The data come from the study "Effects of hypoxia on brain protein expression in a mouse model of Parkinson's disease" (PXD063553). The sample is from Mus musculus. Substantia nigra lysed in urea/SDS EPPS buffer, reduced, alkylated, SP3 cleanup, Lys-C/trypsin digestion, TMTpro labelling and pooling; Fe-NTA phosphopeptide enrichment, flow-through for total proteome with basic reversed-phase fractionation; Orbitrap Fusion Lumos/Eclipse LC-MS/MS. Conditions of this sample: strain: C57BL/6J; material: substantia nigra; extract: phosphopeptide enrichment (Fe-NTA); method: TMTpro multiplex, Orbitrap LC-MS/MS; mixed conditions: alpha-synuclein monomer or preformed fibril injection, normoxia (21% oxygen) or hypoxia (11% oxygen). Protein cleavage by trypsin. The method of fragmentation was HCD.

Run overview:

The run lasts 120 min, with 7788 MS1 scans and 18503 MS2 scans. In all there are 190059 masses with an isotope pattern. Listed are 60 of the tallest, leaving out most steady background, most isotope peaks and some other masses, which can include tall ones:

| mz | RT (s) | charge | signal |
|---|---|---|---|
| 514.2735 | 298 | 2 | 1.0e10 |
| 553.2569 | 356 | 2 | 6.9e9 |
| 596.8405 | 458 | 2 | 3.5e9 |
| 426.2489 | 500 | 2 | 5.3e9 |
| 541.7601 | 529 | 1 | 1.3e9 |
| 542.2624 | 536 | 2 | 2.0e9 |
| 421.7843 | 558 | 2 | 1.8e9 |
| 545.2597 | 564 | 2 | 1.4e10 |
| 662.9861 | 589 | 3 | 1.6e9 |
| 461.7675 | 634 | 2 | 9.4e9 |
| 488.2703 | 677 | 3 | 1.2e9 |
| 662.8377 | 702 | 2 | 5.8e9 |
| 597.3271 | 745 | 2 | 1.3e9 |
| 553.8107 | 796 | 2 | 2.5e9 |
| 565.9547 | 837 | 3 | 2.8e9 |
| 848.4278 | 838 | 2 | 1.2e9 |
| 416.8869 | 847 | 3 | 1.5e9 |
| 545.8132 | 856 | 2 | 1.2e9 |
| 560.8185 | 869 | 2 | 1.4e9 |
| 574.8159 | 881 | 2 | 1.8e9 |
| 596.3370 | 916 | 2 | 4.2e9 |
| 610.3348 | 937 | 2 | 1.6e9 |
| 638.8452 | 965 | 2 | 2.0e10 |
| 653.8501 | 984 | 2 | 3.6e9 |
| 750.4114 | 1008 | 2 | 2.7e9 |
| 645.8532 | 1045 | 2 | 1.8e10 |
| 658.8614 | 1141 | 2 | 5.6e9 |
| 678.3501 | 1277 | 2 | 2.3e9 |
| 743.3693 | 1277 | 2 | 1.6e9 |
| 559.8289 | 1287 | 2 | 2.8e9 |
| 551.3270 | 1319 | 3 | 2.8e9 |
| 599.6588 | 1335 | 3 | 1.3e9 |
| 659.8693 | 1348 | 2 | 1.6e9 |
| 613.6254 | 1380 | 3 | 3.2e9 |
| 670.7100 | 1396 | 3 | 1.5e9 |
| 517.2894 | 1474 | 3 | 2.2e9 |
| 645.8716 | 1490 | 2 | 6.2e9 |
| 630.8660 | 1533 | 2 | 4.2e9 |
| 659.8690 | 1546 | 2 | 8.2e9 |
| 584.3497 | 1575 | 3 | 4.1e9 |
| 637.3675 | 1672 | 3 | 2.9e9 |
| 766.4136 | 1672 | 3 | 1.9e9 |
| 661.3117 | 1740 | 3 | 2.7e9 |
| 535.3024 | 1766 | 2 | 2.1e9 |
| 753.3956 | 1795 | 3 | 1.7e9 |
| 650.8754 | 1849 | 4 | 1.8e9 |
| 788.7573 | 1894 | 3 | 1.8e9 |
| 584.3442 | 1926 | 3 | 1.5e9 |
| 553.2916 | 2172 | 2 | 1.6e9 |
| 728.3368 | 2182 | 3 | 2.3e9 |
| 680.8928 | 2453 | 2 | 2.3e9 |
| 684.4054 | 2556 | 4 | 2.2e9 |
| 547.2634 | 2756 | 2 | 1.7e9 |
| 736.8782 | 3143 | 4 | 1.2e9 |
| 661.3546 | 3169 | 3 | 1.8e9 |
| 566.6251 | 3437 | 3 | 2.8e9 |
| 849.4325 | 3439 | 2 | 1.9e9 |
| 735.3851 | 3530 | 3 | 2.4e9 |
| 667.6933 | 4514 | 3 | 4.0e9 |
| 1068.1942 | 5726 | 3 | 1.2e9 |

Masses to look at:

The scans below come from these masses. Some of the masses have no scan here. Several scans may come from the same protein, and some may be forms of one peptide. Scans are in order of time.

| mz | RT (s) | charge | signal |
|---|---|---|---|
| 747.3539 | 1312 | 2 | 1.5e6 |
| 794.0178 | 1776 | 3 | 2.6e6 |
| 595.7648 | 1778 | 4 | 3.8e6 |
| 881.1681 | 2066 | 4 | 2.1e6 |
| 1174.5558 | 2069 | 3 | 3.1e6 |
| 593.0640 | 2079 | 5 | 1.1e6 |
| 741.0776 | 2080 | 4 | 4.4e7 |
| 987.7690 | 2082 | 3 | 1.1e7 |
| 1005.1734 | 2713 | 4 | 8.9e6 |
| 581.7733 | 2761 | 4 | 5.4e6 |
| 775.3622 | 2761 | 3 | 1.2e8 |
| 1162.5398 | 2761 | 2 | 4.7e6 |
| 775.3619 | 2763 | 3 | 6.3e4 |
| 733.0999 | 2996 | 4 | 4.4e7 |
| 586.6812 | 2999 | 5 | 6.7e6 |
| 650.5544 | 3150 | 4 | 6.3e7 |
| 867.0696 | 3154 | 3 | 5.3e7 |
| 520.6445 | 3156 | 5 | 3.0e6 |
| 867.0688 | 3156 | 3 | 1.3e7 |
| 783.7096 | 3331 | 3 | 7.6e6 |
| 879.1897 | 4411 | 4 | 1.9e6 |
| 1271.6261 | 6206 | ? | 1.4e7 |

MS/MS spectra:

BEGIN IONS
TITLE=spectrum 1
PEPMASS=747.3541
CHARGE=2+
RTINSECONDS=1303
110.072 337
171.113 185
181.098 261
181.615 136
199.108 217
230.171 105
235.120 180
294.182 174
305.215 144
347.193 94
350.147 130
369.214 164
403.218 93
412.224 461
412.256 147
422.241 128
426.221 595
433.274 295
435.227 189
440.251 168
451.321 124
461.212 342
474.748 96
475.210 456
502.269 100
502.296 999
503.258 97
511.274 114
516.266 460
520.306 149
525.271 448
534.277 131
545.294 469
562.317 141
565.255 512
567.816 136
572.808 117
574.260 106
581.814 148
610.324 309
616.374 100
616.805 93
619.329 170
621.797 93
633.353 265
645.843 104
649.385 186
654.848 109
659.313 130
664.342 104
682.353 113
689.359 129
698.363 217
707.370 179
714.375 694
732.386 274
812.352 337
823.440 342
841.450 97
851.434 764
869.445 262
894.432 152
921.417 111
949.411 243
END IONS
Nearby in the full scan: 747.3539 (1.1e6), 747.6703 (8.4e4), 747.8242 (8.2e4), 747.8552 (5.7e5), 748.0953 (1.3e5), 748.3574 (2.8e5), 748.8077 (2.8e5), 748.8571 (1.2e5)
Annotated peaks: 347.193: y4, 545.294: y6 +PT, 682.353: y7 +H, 894.432: y9 +PD, 433.274: b1 +[TMTpro]-Q, 812.352: b4 +S[Phospho]PD, 949.411: b5 +H, 475.210: b5++, 574.260: b7++ +PT, 659.313: b9++ +LG, 664.342: y7-H2O, 502.296: b2-H3PO4, 714.375: b4-H3PO4, 851.434: b5-H3PO4, 426.221: b5-H3PO4++, 474.748: b6-H3PO4++, 525.271: b7-H3PO4++, 565.255: b7-H2O++, 581.814: b8-H3PO4++, 621.797: b8-H2O++, 610.324: b9-H3PO4++, 645.843: b10-H3PO4++, 921.417: a5, 698.363: precursor-H3PO4++, 171.113: LG internal, 181.098: PT-H2O internal, 199.108: PT internal, 235.120: HP internal, 350.147: PDH internal, 369.214: PTLG internal, 440.251: PTLGA internal, 110.072: imm(H), 305.215: cleaved tag
Candidate sequences:
#1 [TMTpro]-QS[Phospho]PDHPTLGAS (99%)
Protein: Microtubule-associated protein 1B (Map1b, P14873)

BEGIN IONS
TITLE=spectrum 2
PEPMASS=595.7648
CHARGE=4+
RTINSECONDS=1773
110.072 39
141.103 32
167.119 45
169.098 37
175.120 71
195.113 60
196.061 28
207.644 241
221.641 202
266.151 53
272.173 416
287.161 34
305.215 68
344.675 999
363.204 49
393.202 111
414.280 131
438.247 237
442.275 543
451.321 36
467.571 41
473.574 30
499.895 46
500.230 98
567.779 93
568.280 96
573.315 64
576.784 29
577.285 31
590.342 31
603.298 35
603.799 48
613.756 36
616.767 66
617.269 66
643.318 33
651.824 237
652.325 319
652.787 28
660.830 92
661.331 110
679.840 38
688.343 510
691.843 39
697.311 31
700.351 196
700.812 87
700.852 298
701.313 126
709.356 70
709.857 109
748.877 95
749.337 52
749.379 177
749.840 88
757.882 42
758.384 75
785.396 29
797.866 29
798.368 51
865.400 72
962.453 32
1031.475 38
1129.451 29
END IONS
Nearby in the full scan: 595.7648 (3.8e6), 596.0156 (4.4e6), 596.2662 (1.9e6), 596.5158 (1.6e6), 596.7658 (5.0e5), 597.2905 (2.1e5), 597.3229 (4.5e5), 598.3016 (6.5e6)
Annotated peaks: 175.120: y1 +R, 272.173: y2 +P, 442.275: b1 +[TMTpro]-H, 221.641: b1++, 573.315: b2 +M, 287.161: b2++, 688.343: b3 +D, 344.675: b3++, 785.396: b4 +P, 393.202: b4++, 438.247: y4-H3PO4, 616.767: y10-H3PO4++, 700.812: y12-H3PO4++, 749.337: y13-H3PO4++, 797.866: y14-H3PO4++, 414.280: a1, 141.103: PA-CO internal, 167.119: PP-CO internal, 169.098: PA internal, 195.113: PP internal, 266.151: PPA internal, 363.204: PPPA internal, 110.072: imm(H), 305.215: cleaved tag, 617.269: y10-H3PO4++ isotope, 701.313: y12-H3PO4++ isotope, 749.840: y13-H3PO4++ isotope, 798.368: y14-H3PO4++ isotope
Candidate sequences:
#1 [TMTpro]-HMDPPPAPMQDRS[Phospho]PS[Phospho]PR (99%)
Protein: Microtubule-associated protein 1B (Map1b, P14873)

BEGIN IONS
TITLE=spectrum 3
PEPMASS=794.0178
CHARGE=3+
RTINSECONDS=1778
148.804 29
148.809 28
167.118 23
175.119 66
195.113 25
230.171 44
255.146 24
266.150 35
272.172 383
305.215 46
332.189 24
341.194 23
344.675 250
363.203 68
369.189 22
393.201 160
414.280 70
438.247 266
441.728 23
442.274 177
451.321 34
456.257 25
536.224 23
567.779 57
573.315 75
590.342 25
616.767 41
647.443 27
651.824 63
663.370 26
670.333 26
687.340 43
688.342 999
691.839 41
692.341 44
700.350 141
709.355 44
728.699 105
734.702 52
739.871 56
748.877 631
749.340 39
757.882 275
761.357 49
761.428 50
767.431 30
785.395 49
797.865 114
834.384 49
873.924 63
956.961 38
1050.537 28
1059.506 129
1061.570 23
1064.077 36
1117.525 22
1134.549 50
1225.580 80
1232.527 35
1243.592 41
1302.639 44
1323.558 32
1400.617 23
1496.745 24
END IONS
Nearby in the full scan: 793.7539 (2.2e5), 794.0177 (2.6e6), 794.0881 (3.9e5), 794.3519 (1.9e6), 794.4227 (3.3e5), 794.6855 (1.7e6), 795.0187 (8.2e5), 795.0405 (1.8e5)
The same neutral mass as scan 2, in a different charge state and at about the same time. Recurring here: that scan's b1, b2, b3, b3++, b4, b4++, y1 and y2.
Annotated peaks: 175.119: y1 +R, 272.172: y2 +P, 536.224: y4 +PS[Phospho], 442.274: b1 +[TMTpro]-H, 573.315: b2 +M, 688.342: b3 +D, 344.675: b3++, 785.395: b4 +P, 393.201: b4++, 441.728: b5++ +P, 1050.537: b7 +PA, 761.357: b11++, 255.146: y2-NH3, 341.194: y3-H3PO4, 438.247: y4-H3PO4, 1232.527: y10-H3PO4, 616.767: y10-H3PO4++, 1400.617: y12-H3PO4, 749.340: y13-H3PO4++, 797.865: y14-H3PO4++, 670.333: b3-H2O, 873.924: b13-H3PO4++, 414.280: a1, 167.118: PP-CO internal, 195.113: PP internal, 266.150: PPA internal, 363.203: PPPA internal, 305.215: cleaved tag
Candidate sequences:
#1 [TMTpro]-HMDPPPAPMQDRS[Phospho]PS[Phospho]PR (99%)
Protein: Microtubule-associated protein 1B (Map1b, P14873)

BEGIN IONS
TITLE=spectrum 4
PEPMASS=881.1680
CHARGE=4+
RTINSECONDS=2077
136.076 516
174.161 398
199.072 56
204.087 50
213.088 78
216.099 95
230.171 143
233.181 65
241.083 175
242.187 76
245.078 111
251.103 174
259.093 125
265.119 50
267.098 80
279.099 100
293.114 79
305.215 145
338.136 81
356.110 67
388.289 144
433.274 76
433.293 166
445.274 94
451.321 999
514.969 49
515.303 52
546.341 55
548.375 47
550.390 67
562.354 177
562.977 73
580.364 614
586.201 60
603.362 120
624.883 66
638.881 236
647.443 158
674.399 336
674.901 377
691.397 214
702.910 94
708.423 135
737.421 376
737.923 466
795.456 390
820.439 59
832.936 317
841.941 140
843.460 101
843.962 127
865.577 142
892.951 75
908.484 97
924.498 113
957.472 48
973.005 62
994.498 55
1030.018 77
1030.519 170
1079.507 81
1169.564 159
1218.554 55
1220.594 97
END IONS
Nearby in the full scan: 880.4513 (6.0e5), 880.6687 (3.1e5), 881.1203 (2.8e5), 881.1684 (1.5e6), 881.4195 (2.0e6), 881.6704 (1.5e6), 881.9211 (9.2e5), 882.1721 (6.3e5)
Annotated peaks: 451.321: y1 +K[TMTpro], 580.364: y2 +E, 708.423: y3 +Q, 795.456: y4 +S, 924.498: y5 +E, 433.274: b1 +[TMTpro]-Q, 865.577: b2 +K[TMTpro], 433.293: b2++, 546.341: b4++ +PE, 603.362: b5++ +N, 638.881: b6++ +A, 674.399: b7++ +A, 702.910: b8++ +G, 562.354: y2-H2O, 691.397: y3-NH3, 737.421: b9-H3PO4++, 843.460: b11-H3PO4++, 1030.018: b14-H3PO4++, 213.088: PD internal, 216.099: SQ internal, 241.083: EE-H2O internal, 245.078: DE internal, 251.103: DY-CO internal, 259.093: EE internal, 265.119: YE-CO internal, 279.099: DY internal, 293.114: YE internal, 586.201: PDEED internal, 136.076: imm(Y), 305.215: cleaved tag, 674.901: b7++ isotope, 737.923: b9-H3PO4++ isotope, 843.962: b11-H3PO4++ isotope, 1030.519: b14-H3PO4++ isotope
Candidate sequences:
#1 [TMTpro]-QK[TMTpro]PENAAGS[Phospho]PDEEDYDYESQEK[TMTpro] (99%)
Protein: Microtubule-associated protein 1B (Map1b, P14873)

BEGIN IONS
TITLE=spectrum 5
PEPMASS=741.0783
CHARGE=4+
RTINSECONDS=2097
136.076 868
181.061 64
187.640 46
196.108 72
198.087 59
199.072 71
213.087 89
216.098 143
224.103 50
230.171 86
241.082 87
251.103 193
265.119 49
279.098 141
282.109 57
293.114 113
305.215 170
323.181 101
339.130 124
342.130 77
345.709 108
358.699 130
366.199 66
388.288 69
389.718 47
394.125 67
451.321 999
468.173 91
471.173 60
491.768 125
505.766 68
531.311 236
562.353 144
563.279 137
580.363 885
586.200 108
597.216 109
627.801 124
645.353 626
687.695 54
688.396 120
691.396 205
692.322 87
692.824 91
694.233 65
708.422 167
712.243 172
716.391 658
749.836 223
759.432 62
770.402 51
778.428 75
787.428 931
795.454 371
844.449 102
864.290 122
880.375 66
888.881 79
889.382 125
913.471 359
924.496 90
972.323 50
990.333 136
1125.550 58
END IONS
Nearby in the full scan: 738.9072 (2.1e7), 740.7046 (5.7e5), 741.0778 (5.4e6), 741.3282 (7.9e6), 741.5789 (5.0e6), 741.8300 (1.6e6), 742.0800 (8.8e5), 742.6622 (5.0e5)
Against scan 4, the neutral mass is about 560.36 Da lighter. Recurring here: scan 4's y1, y2, y3, y4 and y5.
Annotated peaks: 451.321: y1 +K[TMTpro], 580.363: y2 +E, 708.422: y3 +Q, 795.454: y4 +S, 924.496: y5 +E, 531.311: b2 +[TMTpro]-PE, 645.353: b3 +N, 716.391: b4 +A, 787.428: b5 +A, 844.449: b6 +G, 562.353: y2-H2O, 691.396: y3-NH3, 345.709: y3-H2O++, 778.428: y4-NH3, 389.718: y4-NH3++, 770.402: b5-NH3, 913.471: b7-H3PO4, 1125.550: b9-H3PO4, 688.396: a4, 759.432: a5, 198.087: SQ-H2O internal, 213.087: PD internal, 216.098: SQ internal, 251.103: DY-CO internal, 265.119: YE-CO internal, 279.098: DY internal, 293.114: YE internal, 342.130: PDE internal, 394.125: DYD internal, 471.173: PDEE internal, 586.200: PDEED internal, 136.076: imm(Y), 305.215: cleaved tag
Candidate sequences:
#1 [TMTpro]-PENAAGS[Phospho]PDEEDYDYESQEK[TMTpro] (99%)
Protein: Microtubule-associated protein 1B (Map1b, P14873)

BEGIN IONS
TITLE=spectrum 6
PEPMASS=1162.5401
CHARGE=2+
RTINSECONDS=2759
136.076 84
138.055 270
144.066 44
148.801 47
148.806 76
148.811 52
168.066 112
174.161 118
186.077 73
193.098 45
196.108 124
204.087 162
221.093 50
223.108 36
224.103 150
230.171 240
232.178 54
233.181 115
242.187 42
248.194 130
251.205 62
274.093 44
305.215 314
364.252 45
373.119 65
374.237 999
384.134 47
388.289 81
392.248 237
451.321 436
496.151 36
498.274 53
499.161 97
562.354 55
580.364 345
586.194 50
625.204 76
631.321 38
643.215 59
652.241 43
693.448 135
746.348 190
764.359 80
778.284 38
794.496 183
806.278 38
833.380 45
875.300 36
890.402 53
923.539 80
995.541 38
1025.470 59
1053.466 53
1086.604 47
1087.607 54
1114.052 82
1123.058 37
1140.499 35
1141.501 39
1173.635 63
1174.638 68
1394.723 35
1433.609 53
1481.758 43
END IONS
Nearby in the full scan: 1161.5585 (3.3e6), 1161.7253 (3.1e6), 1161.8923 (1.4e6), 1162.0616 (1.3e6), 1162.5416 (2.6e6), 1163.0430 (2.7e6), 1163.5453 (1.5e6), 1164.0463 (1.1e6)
Annotated peaks: 451.321: y1 +K[TMTpro], 580.364: y2 +E, 693.448: y3 +I, 794.496: y4 +T, 923.539: y5 +E, 1086.604: y6 +Y, 1173.635: y7 +S, 392.248: b1 +[TMTpro]-S, 764.359: b4 +PC[Carbamidomethyl]D, 562.354: y2-H2O, 631.321: b3-H2O, 746.348: b4-H2O, 833.380: b5-H3PO4, 890.402: b6-H3PO4, 1053.466: b7-H3PO4, 1140.499: b8-H3PO4, 364.252: a1, 373.119: PC[Carbamidomethyl]D internal, 136.076: imm(Y), 305.215: cleaved tag, 1087.607: y6 isotope, 1141.501: b8-H3PO4 isotope, 1174.638: y7 isotope
Candidate sequences:
#1 [TMTpro]-SPC[Carbamidomethyl]DS[Phospho]GYSYETIEK[TMTpro] (50%)
#2 [TMTpro]-S[Phospho]PC[Carbamidomethyl]DSGYSYETIEK[TMTpro] (50%)
The fragments leave the site open.
Protein: Microtubule-associated protein 1B (Map1b, P14873)

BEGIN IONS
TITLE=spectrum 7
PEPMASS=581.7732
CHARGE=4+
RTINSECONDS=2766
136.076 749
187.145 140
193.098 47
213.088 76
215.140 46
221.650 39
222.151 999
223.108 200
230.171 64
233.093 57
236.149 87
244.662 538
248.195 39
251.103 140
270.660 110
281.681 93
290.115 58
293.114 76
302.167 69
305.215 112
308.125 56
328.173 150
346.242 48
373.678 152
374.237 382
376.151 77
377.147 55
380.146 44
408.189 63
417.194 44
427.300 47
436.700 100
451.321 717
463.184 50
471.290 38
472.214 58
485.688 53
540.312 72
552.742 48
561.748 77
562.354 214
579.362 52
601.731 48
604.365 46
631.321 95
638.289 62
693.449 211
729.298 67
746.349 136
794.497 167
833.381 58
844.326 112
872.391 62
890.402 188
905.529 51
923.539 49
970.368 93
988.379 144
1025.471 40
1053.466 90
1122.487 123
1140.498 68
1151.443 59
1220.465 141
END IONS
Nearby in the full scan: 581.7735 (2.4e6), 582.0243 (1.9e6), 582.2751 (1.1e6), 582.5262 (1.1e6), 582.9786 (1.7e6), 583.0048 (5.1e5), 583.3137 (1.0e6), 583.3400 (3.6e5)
Annotated peaks: 451.321: y1 +K[TMTpro], 693.449: y3 +IE, 794.497: y4 +T, 923.539: y5 +E, 472.214: b1 +[TMTpro]-S[Phospho], 729.298: b3 +PC[Carbamidomethyl], 844.326: b4 +D, 988.379: b6 +SG, 1151.443: b7 +Y, 562.354: y2-H2O, 281.681: y2-H2O++, 905.529: y5-H2O, 471.290: b2-H3PO4, 631.321: b3-H3PO4, 746.349: b4-H3PO4, 833.381: b5-H3PO4, 890.402: b6-H3PO4, 970.368: b6-H2O, 1053.466: b7-H3PO4, 1140.498: b8-H3PO4, 1220.465: b8-H2O, 187.145: TI-CO internal, 215.140: TI internal, 223.108: YS-CO internal, 233.093: YS-H2O internal, 251.103: YS internal, 290.115: SGY-H2O internal, 293.114: YE internal, 308.125: SGY internal, 380.146: SYE internal, 136.076: imm(Y), 305.215: cleaved tag
Candidate sequences:
#1 [TMTpro]-S[Phospho]PC[Carbamidomethyl]DSGYSYETIEK[TMTpro] (99%)
Protein: Microtubule-associated protein 1B (Map1b, P14873)

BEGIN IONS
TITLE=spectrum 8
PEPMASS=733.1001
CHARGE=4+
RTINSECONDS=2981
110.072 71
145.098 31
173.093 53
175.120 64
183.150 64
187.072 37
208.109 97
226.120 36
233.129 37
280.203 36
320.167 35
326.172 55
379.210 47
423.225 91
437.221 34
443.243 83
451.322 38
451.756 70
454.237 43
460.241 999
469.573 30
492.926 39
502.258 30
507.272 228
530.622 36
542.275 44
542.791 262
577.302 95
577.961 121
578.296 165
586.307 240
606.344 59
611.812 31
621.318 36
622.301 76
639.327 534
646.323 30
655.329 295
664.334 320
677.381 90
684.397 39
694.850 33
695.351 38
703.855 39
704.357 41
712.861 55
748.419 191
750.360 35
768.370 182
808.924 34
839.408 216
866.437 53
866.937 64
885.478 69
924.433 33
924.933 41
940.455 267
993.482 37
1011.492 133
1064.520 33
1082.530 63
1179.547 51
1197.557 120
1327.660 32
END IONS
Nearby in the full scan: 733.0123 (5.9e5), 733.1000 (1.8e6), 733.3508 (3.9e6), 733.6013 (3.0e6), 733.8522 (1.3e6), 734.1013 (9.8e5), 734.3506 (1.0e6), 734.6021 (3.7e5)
Annotated peaks: 175.120: y1 +R, 379.210: y3 +GF, 542.275: y4 +Y, 639.327: y5 +P, 320.167: y5++, 768.370: y6 +E, 839.408: y7 +A, 940.455: y8 +T, 1011.492: y9 +A, 1082.530: y10 +A, 1197.557: y11 +D, 704.357: y13++ +PI, 606.344: b3 +[TMTpro]-ETA, 677.381: b4 +A, 748.419: b5 +A, 885.478: b6 +H, 443.243: b6++, 507.272: b7++ +Q, 542.791: b8++ +A, 586.307: b9++ +S, 924.433: b15++, 622.301: y5-NH3, 750.360: y6-H2O, 993.482: y9-H2O, 1064.520: y10-H2O, 1179.547: y11-H2O, 695.351: y13-H2O++, 577.302: b9-H2O++, 1327.660: b11-H3PO4, 664.334: b11-H3PO4++, 712.861: b12-H3PO4++, 145.098: TA-CO internal, 173.093: TA internal, 187.072: DA internal, 326.172: PID internal, 423.225: PPID internal, 110.072: imm(H), 924.933: b15++ isotope
Candidate sequences:
#1 [TMTpro]-ETAAAHQASSS[Phospho]PPIDAATAEPYGFR (60%)
#2 [TMTpro]-ETAAAHQAS[Phospho]SSPPIDAATAEPYGFR (20%)
#3 [TMTpro]-ETAAAHQASS[Phospho]SPPIDAATAEPYGFR (20%)
The fragments leave the site open.
Protein: Microtubule-associated protein 1B (Map1b, P14873)

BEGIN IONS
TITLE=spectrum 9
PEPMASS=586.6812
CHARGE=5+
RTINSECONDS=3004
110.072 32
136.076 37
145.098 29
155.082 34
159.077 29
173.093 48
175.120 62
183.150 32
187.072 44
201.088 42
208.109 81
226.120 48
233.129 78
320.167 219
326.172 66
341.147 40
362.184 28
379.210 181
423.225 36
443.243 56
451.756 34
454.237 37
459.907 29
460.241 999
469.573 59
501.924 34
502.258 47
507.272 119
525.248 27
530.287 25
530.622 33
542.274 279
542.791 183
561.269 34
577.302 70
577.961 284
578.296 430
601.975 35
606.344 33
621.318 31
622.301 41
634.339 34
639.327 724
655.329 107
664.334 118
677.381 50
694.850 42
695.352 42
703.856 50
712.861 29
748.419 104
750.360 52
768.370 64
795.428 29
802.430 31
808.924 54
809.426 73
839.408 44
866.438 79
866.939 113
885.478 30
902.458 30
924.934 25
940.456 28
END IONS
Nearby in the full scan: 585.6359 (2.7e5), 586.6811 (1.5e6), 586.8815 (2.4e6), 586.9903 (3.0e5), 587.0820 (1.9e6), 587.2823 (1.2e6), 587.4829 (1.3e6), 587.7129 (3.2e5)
Annotated peaks: 175.120: y1 +R, 379.210: y3 +GF, 542.274: y4 +Y, 639.327: y5 +P, 320.167: y5++, 768.370: y6 +E, 839.408: y7 +A, 940.456: y8 +T, 606.344: b3 +[TMTpro]-ETA, 677.381: b4 +A, 748.419: b5 +A, 885.478: b6 +H, 443.243: b6++, 507.272: b7++ +Q, 542.791: b8++ +A, 362.184: y3-NH3, 525.248: y4-NH3, 622.301: y5-NH3, 750.360: y6-H2O, 695.352: y13-H2O++, 577.302: b9-H3PO4++, 664.334: b11-H3PO4++, 712.861: b12-H3PO4++, 145.098: TA-CO internal, 155.082: TA-H2O internal, 159.077: DA-CO internal, 173.093: TA internal, 187.072: DA internal, 201.088: AE internal, 326.172: PID internal, 423.225: PPID internal, 110.072: imm(H), 136.076: imm(Y)
Candidate sequences:
#1 [TMTpro]-ETAAAHQAS[Phospho]SSPPIDAATAEPYGFR (50%)
#2 [TMTpro]-ETAAAHQASSS[Phospho]PPIDAATAEPYGFR (35%)
#3 [TMTpro]-ETAAAHQASS[Phospho]SPPIDAATAEPYGFR (10%)
The fragments leave the site open.
Protein: Microtubule-associated protein 1B (Map1b, P14873)

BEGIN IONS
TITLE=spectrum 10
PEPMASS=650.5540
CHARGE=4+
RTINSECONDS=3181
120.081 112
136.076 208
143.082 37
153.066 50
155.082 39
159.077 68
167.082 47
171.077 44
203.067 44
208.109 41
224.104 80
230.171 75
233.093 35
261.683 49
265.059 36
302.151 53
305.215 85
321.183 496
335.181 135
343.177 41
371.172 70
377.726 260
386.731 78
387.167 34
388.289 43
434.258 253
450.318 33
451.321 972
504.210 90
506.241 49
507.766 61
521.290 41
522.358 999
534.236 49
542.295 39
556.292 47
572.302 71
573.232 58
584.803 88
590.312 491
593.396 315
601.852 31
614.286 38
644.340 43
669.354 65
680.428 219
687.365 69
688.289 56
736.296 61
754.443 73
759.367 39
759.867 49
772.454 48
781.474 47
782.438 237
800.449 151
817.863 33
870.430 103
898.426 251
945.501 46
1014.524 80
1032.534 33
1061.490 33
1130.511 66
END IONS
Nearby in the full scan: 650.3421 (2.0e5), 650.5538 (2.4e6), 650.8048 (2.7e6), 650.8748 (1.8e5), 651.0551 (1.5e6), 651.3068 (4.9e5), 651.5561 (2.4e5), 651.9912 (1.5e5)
Annotated peaks: 451.321: y1 +K[TMTpro], 522.358: y2 +A, 261.683: y2++, 593.396: y3 +A, 680.428: y4 +S, 781.474: y5 +T, 434.258: b1 +[TMTpro]-E, 521.290: b2 +S, 688.289: b3 +S[Phospho], 898.426: b5 +PL, 1061.490: b6 +Y, 590.312: b3-H3PO4, 687.365: b4-H3PO4, 800.449: b5-H3PO4, 1130.511: b7-H3PO4, 870.430: a5, 143.082: AA internal, 155.082: PG internal, 159.077: SA internal, 203.067: SD internal, 265.059: S[Phospho]P internal, 302.151: PGF internal, 504.210: PGFSD internal, 120.081: imm(F), 136.076: imm(Y), 305.215: cleaved tag
Candidate sequences:
#1 [TMTpro]-ESS[Phospho]PLYS[Phospho]PGFSDSTSAAK[TMTpro] (95%)
Protein: Microtubule-associated protein 1B (Map1b, P14873)

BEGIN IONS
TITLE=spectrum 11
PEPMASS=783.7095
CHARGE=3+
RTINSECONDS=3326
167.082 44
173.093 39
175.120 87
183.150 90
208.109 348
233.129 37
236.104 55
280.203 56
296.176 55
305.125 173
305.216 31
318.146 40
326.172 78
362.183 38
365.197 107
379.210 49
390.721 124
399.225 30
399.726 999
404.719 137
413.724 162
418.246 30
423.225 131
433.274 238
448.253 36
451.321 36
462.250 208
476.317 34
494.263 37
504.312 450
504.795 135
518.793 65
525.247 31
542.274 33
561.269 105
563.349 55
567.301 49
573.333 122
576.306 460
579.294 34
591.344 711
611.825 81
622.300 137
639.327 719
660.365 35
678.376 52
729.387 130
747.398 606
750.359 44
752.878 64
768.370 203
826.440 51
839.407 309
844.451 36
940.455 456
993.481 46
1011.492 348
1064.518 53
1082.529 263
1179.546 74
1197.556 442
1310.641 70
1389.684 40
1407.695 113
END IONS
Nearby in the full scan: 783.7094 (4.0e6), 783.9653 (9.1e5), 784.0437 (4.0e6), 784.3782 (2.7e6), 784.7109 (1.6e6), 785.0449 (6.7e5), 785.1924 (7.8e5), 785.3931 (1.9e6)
Annotated peaks: 175.120: y1 +R, 379.210: y3 +GF, 542.274: y4 +Y, 639.327: y5 +P, 768.370: y6 +E, 839.407: y7 +A, 940.455: y8 +T, 1011.492: y9 +A, 1082.529: y10 +A, 1197.556: y11 +D, 1310.641: y12 +I, 1407.695: y13 +P, 752.878: y14++ +P, 433.274: b1 +[TMTpro]-Q, 504.312: b2 +A, 591.344: b3 +S, 678.376: b4 +S, 362.183: y3-NH3, 525.247: y4-NH3, 622.300: y5-NH3, 750.359: y6-H2O, 993.481: y9-H2O, 1064.518: y10-H2O, 1179.546: y11-H2O, 1389.684: y13-H2O, 573.333: b3-H2O, 660.365: b4-H2O, 747.398: b5-H3PO4, 844.451: b6-H3PO4, 476.317: a2, 563.349: a3, 173.093: AT internal, 318.146: PYG internal, 326.172: PID internal, 423.225: PPID internal, 494.263: PPIDA internal, 305.216: cleaved tag
Candidate sequences:
#1 [TMTpro]-QASSS[Phospho]PPIDAATAEPYGFR (99%)
Protein: Microtubule-associated protein 1B (Map1b, P14873)

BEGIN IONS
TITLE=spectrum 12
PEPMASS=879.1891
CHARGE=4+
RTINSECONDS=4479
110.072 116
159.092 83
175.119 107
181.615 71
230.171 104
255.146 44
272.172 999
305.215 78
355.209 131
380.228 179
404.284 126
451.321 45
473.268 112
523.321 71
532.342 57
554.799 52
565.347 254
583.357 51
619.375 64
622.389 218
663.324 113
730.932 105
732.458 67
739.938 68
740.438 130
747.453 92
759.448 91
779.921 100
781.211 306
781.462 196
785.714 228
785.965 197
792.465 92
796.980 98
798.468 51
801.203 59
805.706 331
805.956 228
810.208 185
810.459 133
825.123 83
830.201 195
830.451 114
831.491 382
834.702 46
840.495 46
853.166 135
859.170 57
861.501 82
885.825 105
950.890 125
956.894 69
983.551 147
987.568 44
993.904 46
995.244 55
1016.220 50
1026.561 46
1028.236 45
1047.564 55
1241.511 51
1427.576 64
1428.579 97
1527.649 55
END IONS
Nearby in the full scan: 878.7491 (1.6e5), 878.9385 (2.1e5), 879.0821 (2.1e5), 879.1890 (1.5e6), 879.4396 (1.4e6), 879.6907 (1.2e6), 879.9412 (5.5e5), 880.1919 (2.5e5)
Annotated peaks: 175.119: y1 +R, 272.172: y2 +P, 663.324: y5 +PLT[Phospho], 404.284: b1 +[TMTpro]-V, 532.342: b2 +Q, 619.375: b3 +S, 732.458: b4 +L, 861.501: b5 +E, 1047.564: b7 +GE, 740.438: b8++ +K[TMTpro], 796.980: b9++ +L, 255.146: y2-NH3, 355.209: y3-H3PO4, 565.347: y5-H3PO4, 831.491: b10-H3PO4++, 305.215: cleaved tag
Candidate sequences:
#1 [TMTpro]-VQSLEGEK[TMTpro]LS[Phospho]PK[TMTpro]S[Phospho]DIS[Phospho]PLT[Phospho]PR (90%)
Protein: Microtubule-associated protein 1B (Map1b, P14873)

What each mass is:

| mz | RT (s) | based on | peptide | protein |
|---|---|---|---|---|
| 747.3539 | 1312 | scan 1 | [TMTpro]-QS[Phospho]PDHPTLGAS | Map1b |
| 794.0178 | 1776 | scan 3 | [TMTpro]-HMDPPPAPMQDRS[Phospho]PS[Phospho]PR | Map1b |
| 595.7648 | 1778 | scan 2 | [TMTpro]-HMDPPPAPMQDRS[Phospho]PS[Phospho]PR | Map1b |
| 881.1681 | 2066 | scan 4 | [TMTpro]-QK[TMTpro]PENAAGS[Phospho]PDEEDYDYESQEK[TMTpro] | Map1b |
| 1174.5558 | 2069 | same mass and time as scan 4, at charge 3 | [TMTpro]-QK[TMTpro]PENAAGS[Phospho]PDEEDYDYESQEK[TMTpro] | Map1b |
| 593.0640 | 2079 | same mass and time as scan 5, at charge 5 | [TMTpro]-PENAAGS[Phospho]PDEEDYDYESQEK[TMTpro] | Map1b |
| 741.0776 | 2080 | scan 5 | [TMTpro]-PENAAGS[Phospho]PDEEDYDYESQEK[TMTpro] | Map1b |
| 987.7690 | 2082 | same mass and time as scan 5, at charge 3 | [TMTpro]-PENAAGS[Phospho]PDEEDYDYESQEK[TMTpro] | Map1b |
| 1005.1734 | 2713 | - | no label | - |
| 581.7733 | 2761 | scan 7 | [TMTpro]-S[Phospho]PC[Carbamidomethyl]DSGYSYETIEK[TMTpro] | Map1b |
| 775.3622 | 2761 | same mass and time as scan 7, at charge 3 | [TMTpro]-S[Phospho]PC[Carbamidomethyl]DSGYSYETIEK[TMTpro] | Map1b |
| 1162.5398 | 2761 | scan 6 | [TMTpro]-SPC[Carbamidomethyl]DS[Phospho]GYSYETIEK[TMTpro] (site uncertain) | Map1b |
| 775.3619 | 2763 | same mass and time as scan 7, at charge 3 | [TMTpro]-S[Phospho]PC[Carbamidomethyl]DSGYSYETIEK[TMTpro] | Map1b |
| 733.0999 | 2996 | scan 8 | [TMTpro]-ETAAAHQASSS[Phospho]PPIDAATAEPYGFR (site uncertain) | Map1b |
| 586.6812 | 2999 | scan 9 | [TMTpro]-ETAAAHQAS[Phospho]SSPPIDAATAEPYGFR (site uncertain) | Map1b |
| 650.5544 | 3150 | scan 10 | [TMTpro]-ESS[Phospho]PLYS[Phospho]PGFSDSTSAAK[TMTpro] | Map1b |
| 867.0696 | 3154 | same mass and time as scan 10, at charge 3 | [TMTpro]-ESS[Phospho]PLYS[Phospho]PGFSDSTSAAK[TMTpro] | Map1b |
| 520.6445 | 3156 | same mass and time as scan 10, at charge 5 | [TMTpro]-ESS[Phospho]PLYS[Phospho]PGFSDSTSAAK[TMTpro] | Map1b |
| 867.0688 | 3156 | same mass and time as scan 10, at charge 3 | [TMTpro]-ESS[Phospho]PLYS[Phospho]PGFSDSTSAAK[TMTpro] | Map1b |
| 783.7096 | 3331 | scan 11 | [TMTpro]-QASSS[Phospho]PPIDAATAEPYGFR | Map1b |
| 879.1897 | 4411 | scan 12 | [TMTpro]-VQSLEGEK[TMTpro]LS[Phospho]PK[TMTpro]S[Phospho]DIS[Phospho]PLT[Phospho]PR | Map1b |
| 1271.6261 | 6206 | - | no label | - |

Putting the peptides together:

- Scans 1, 2, 3, 4, 5, 6, 7, 8, 9, 10, 11 and 12: 9 peptides of Microtubule-associated protein 1B (Map1b, P14873). These scans cover residues 1661-1671, 1766-1829, 1869-1890, 1911-1924 and 2193-2209 of its 2464 residues.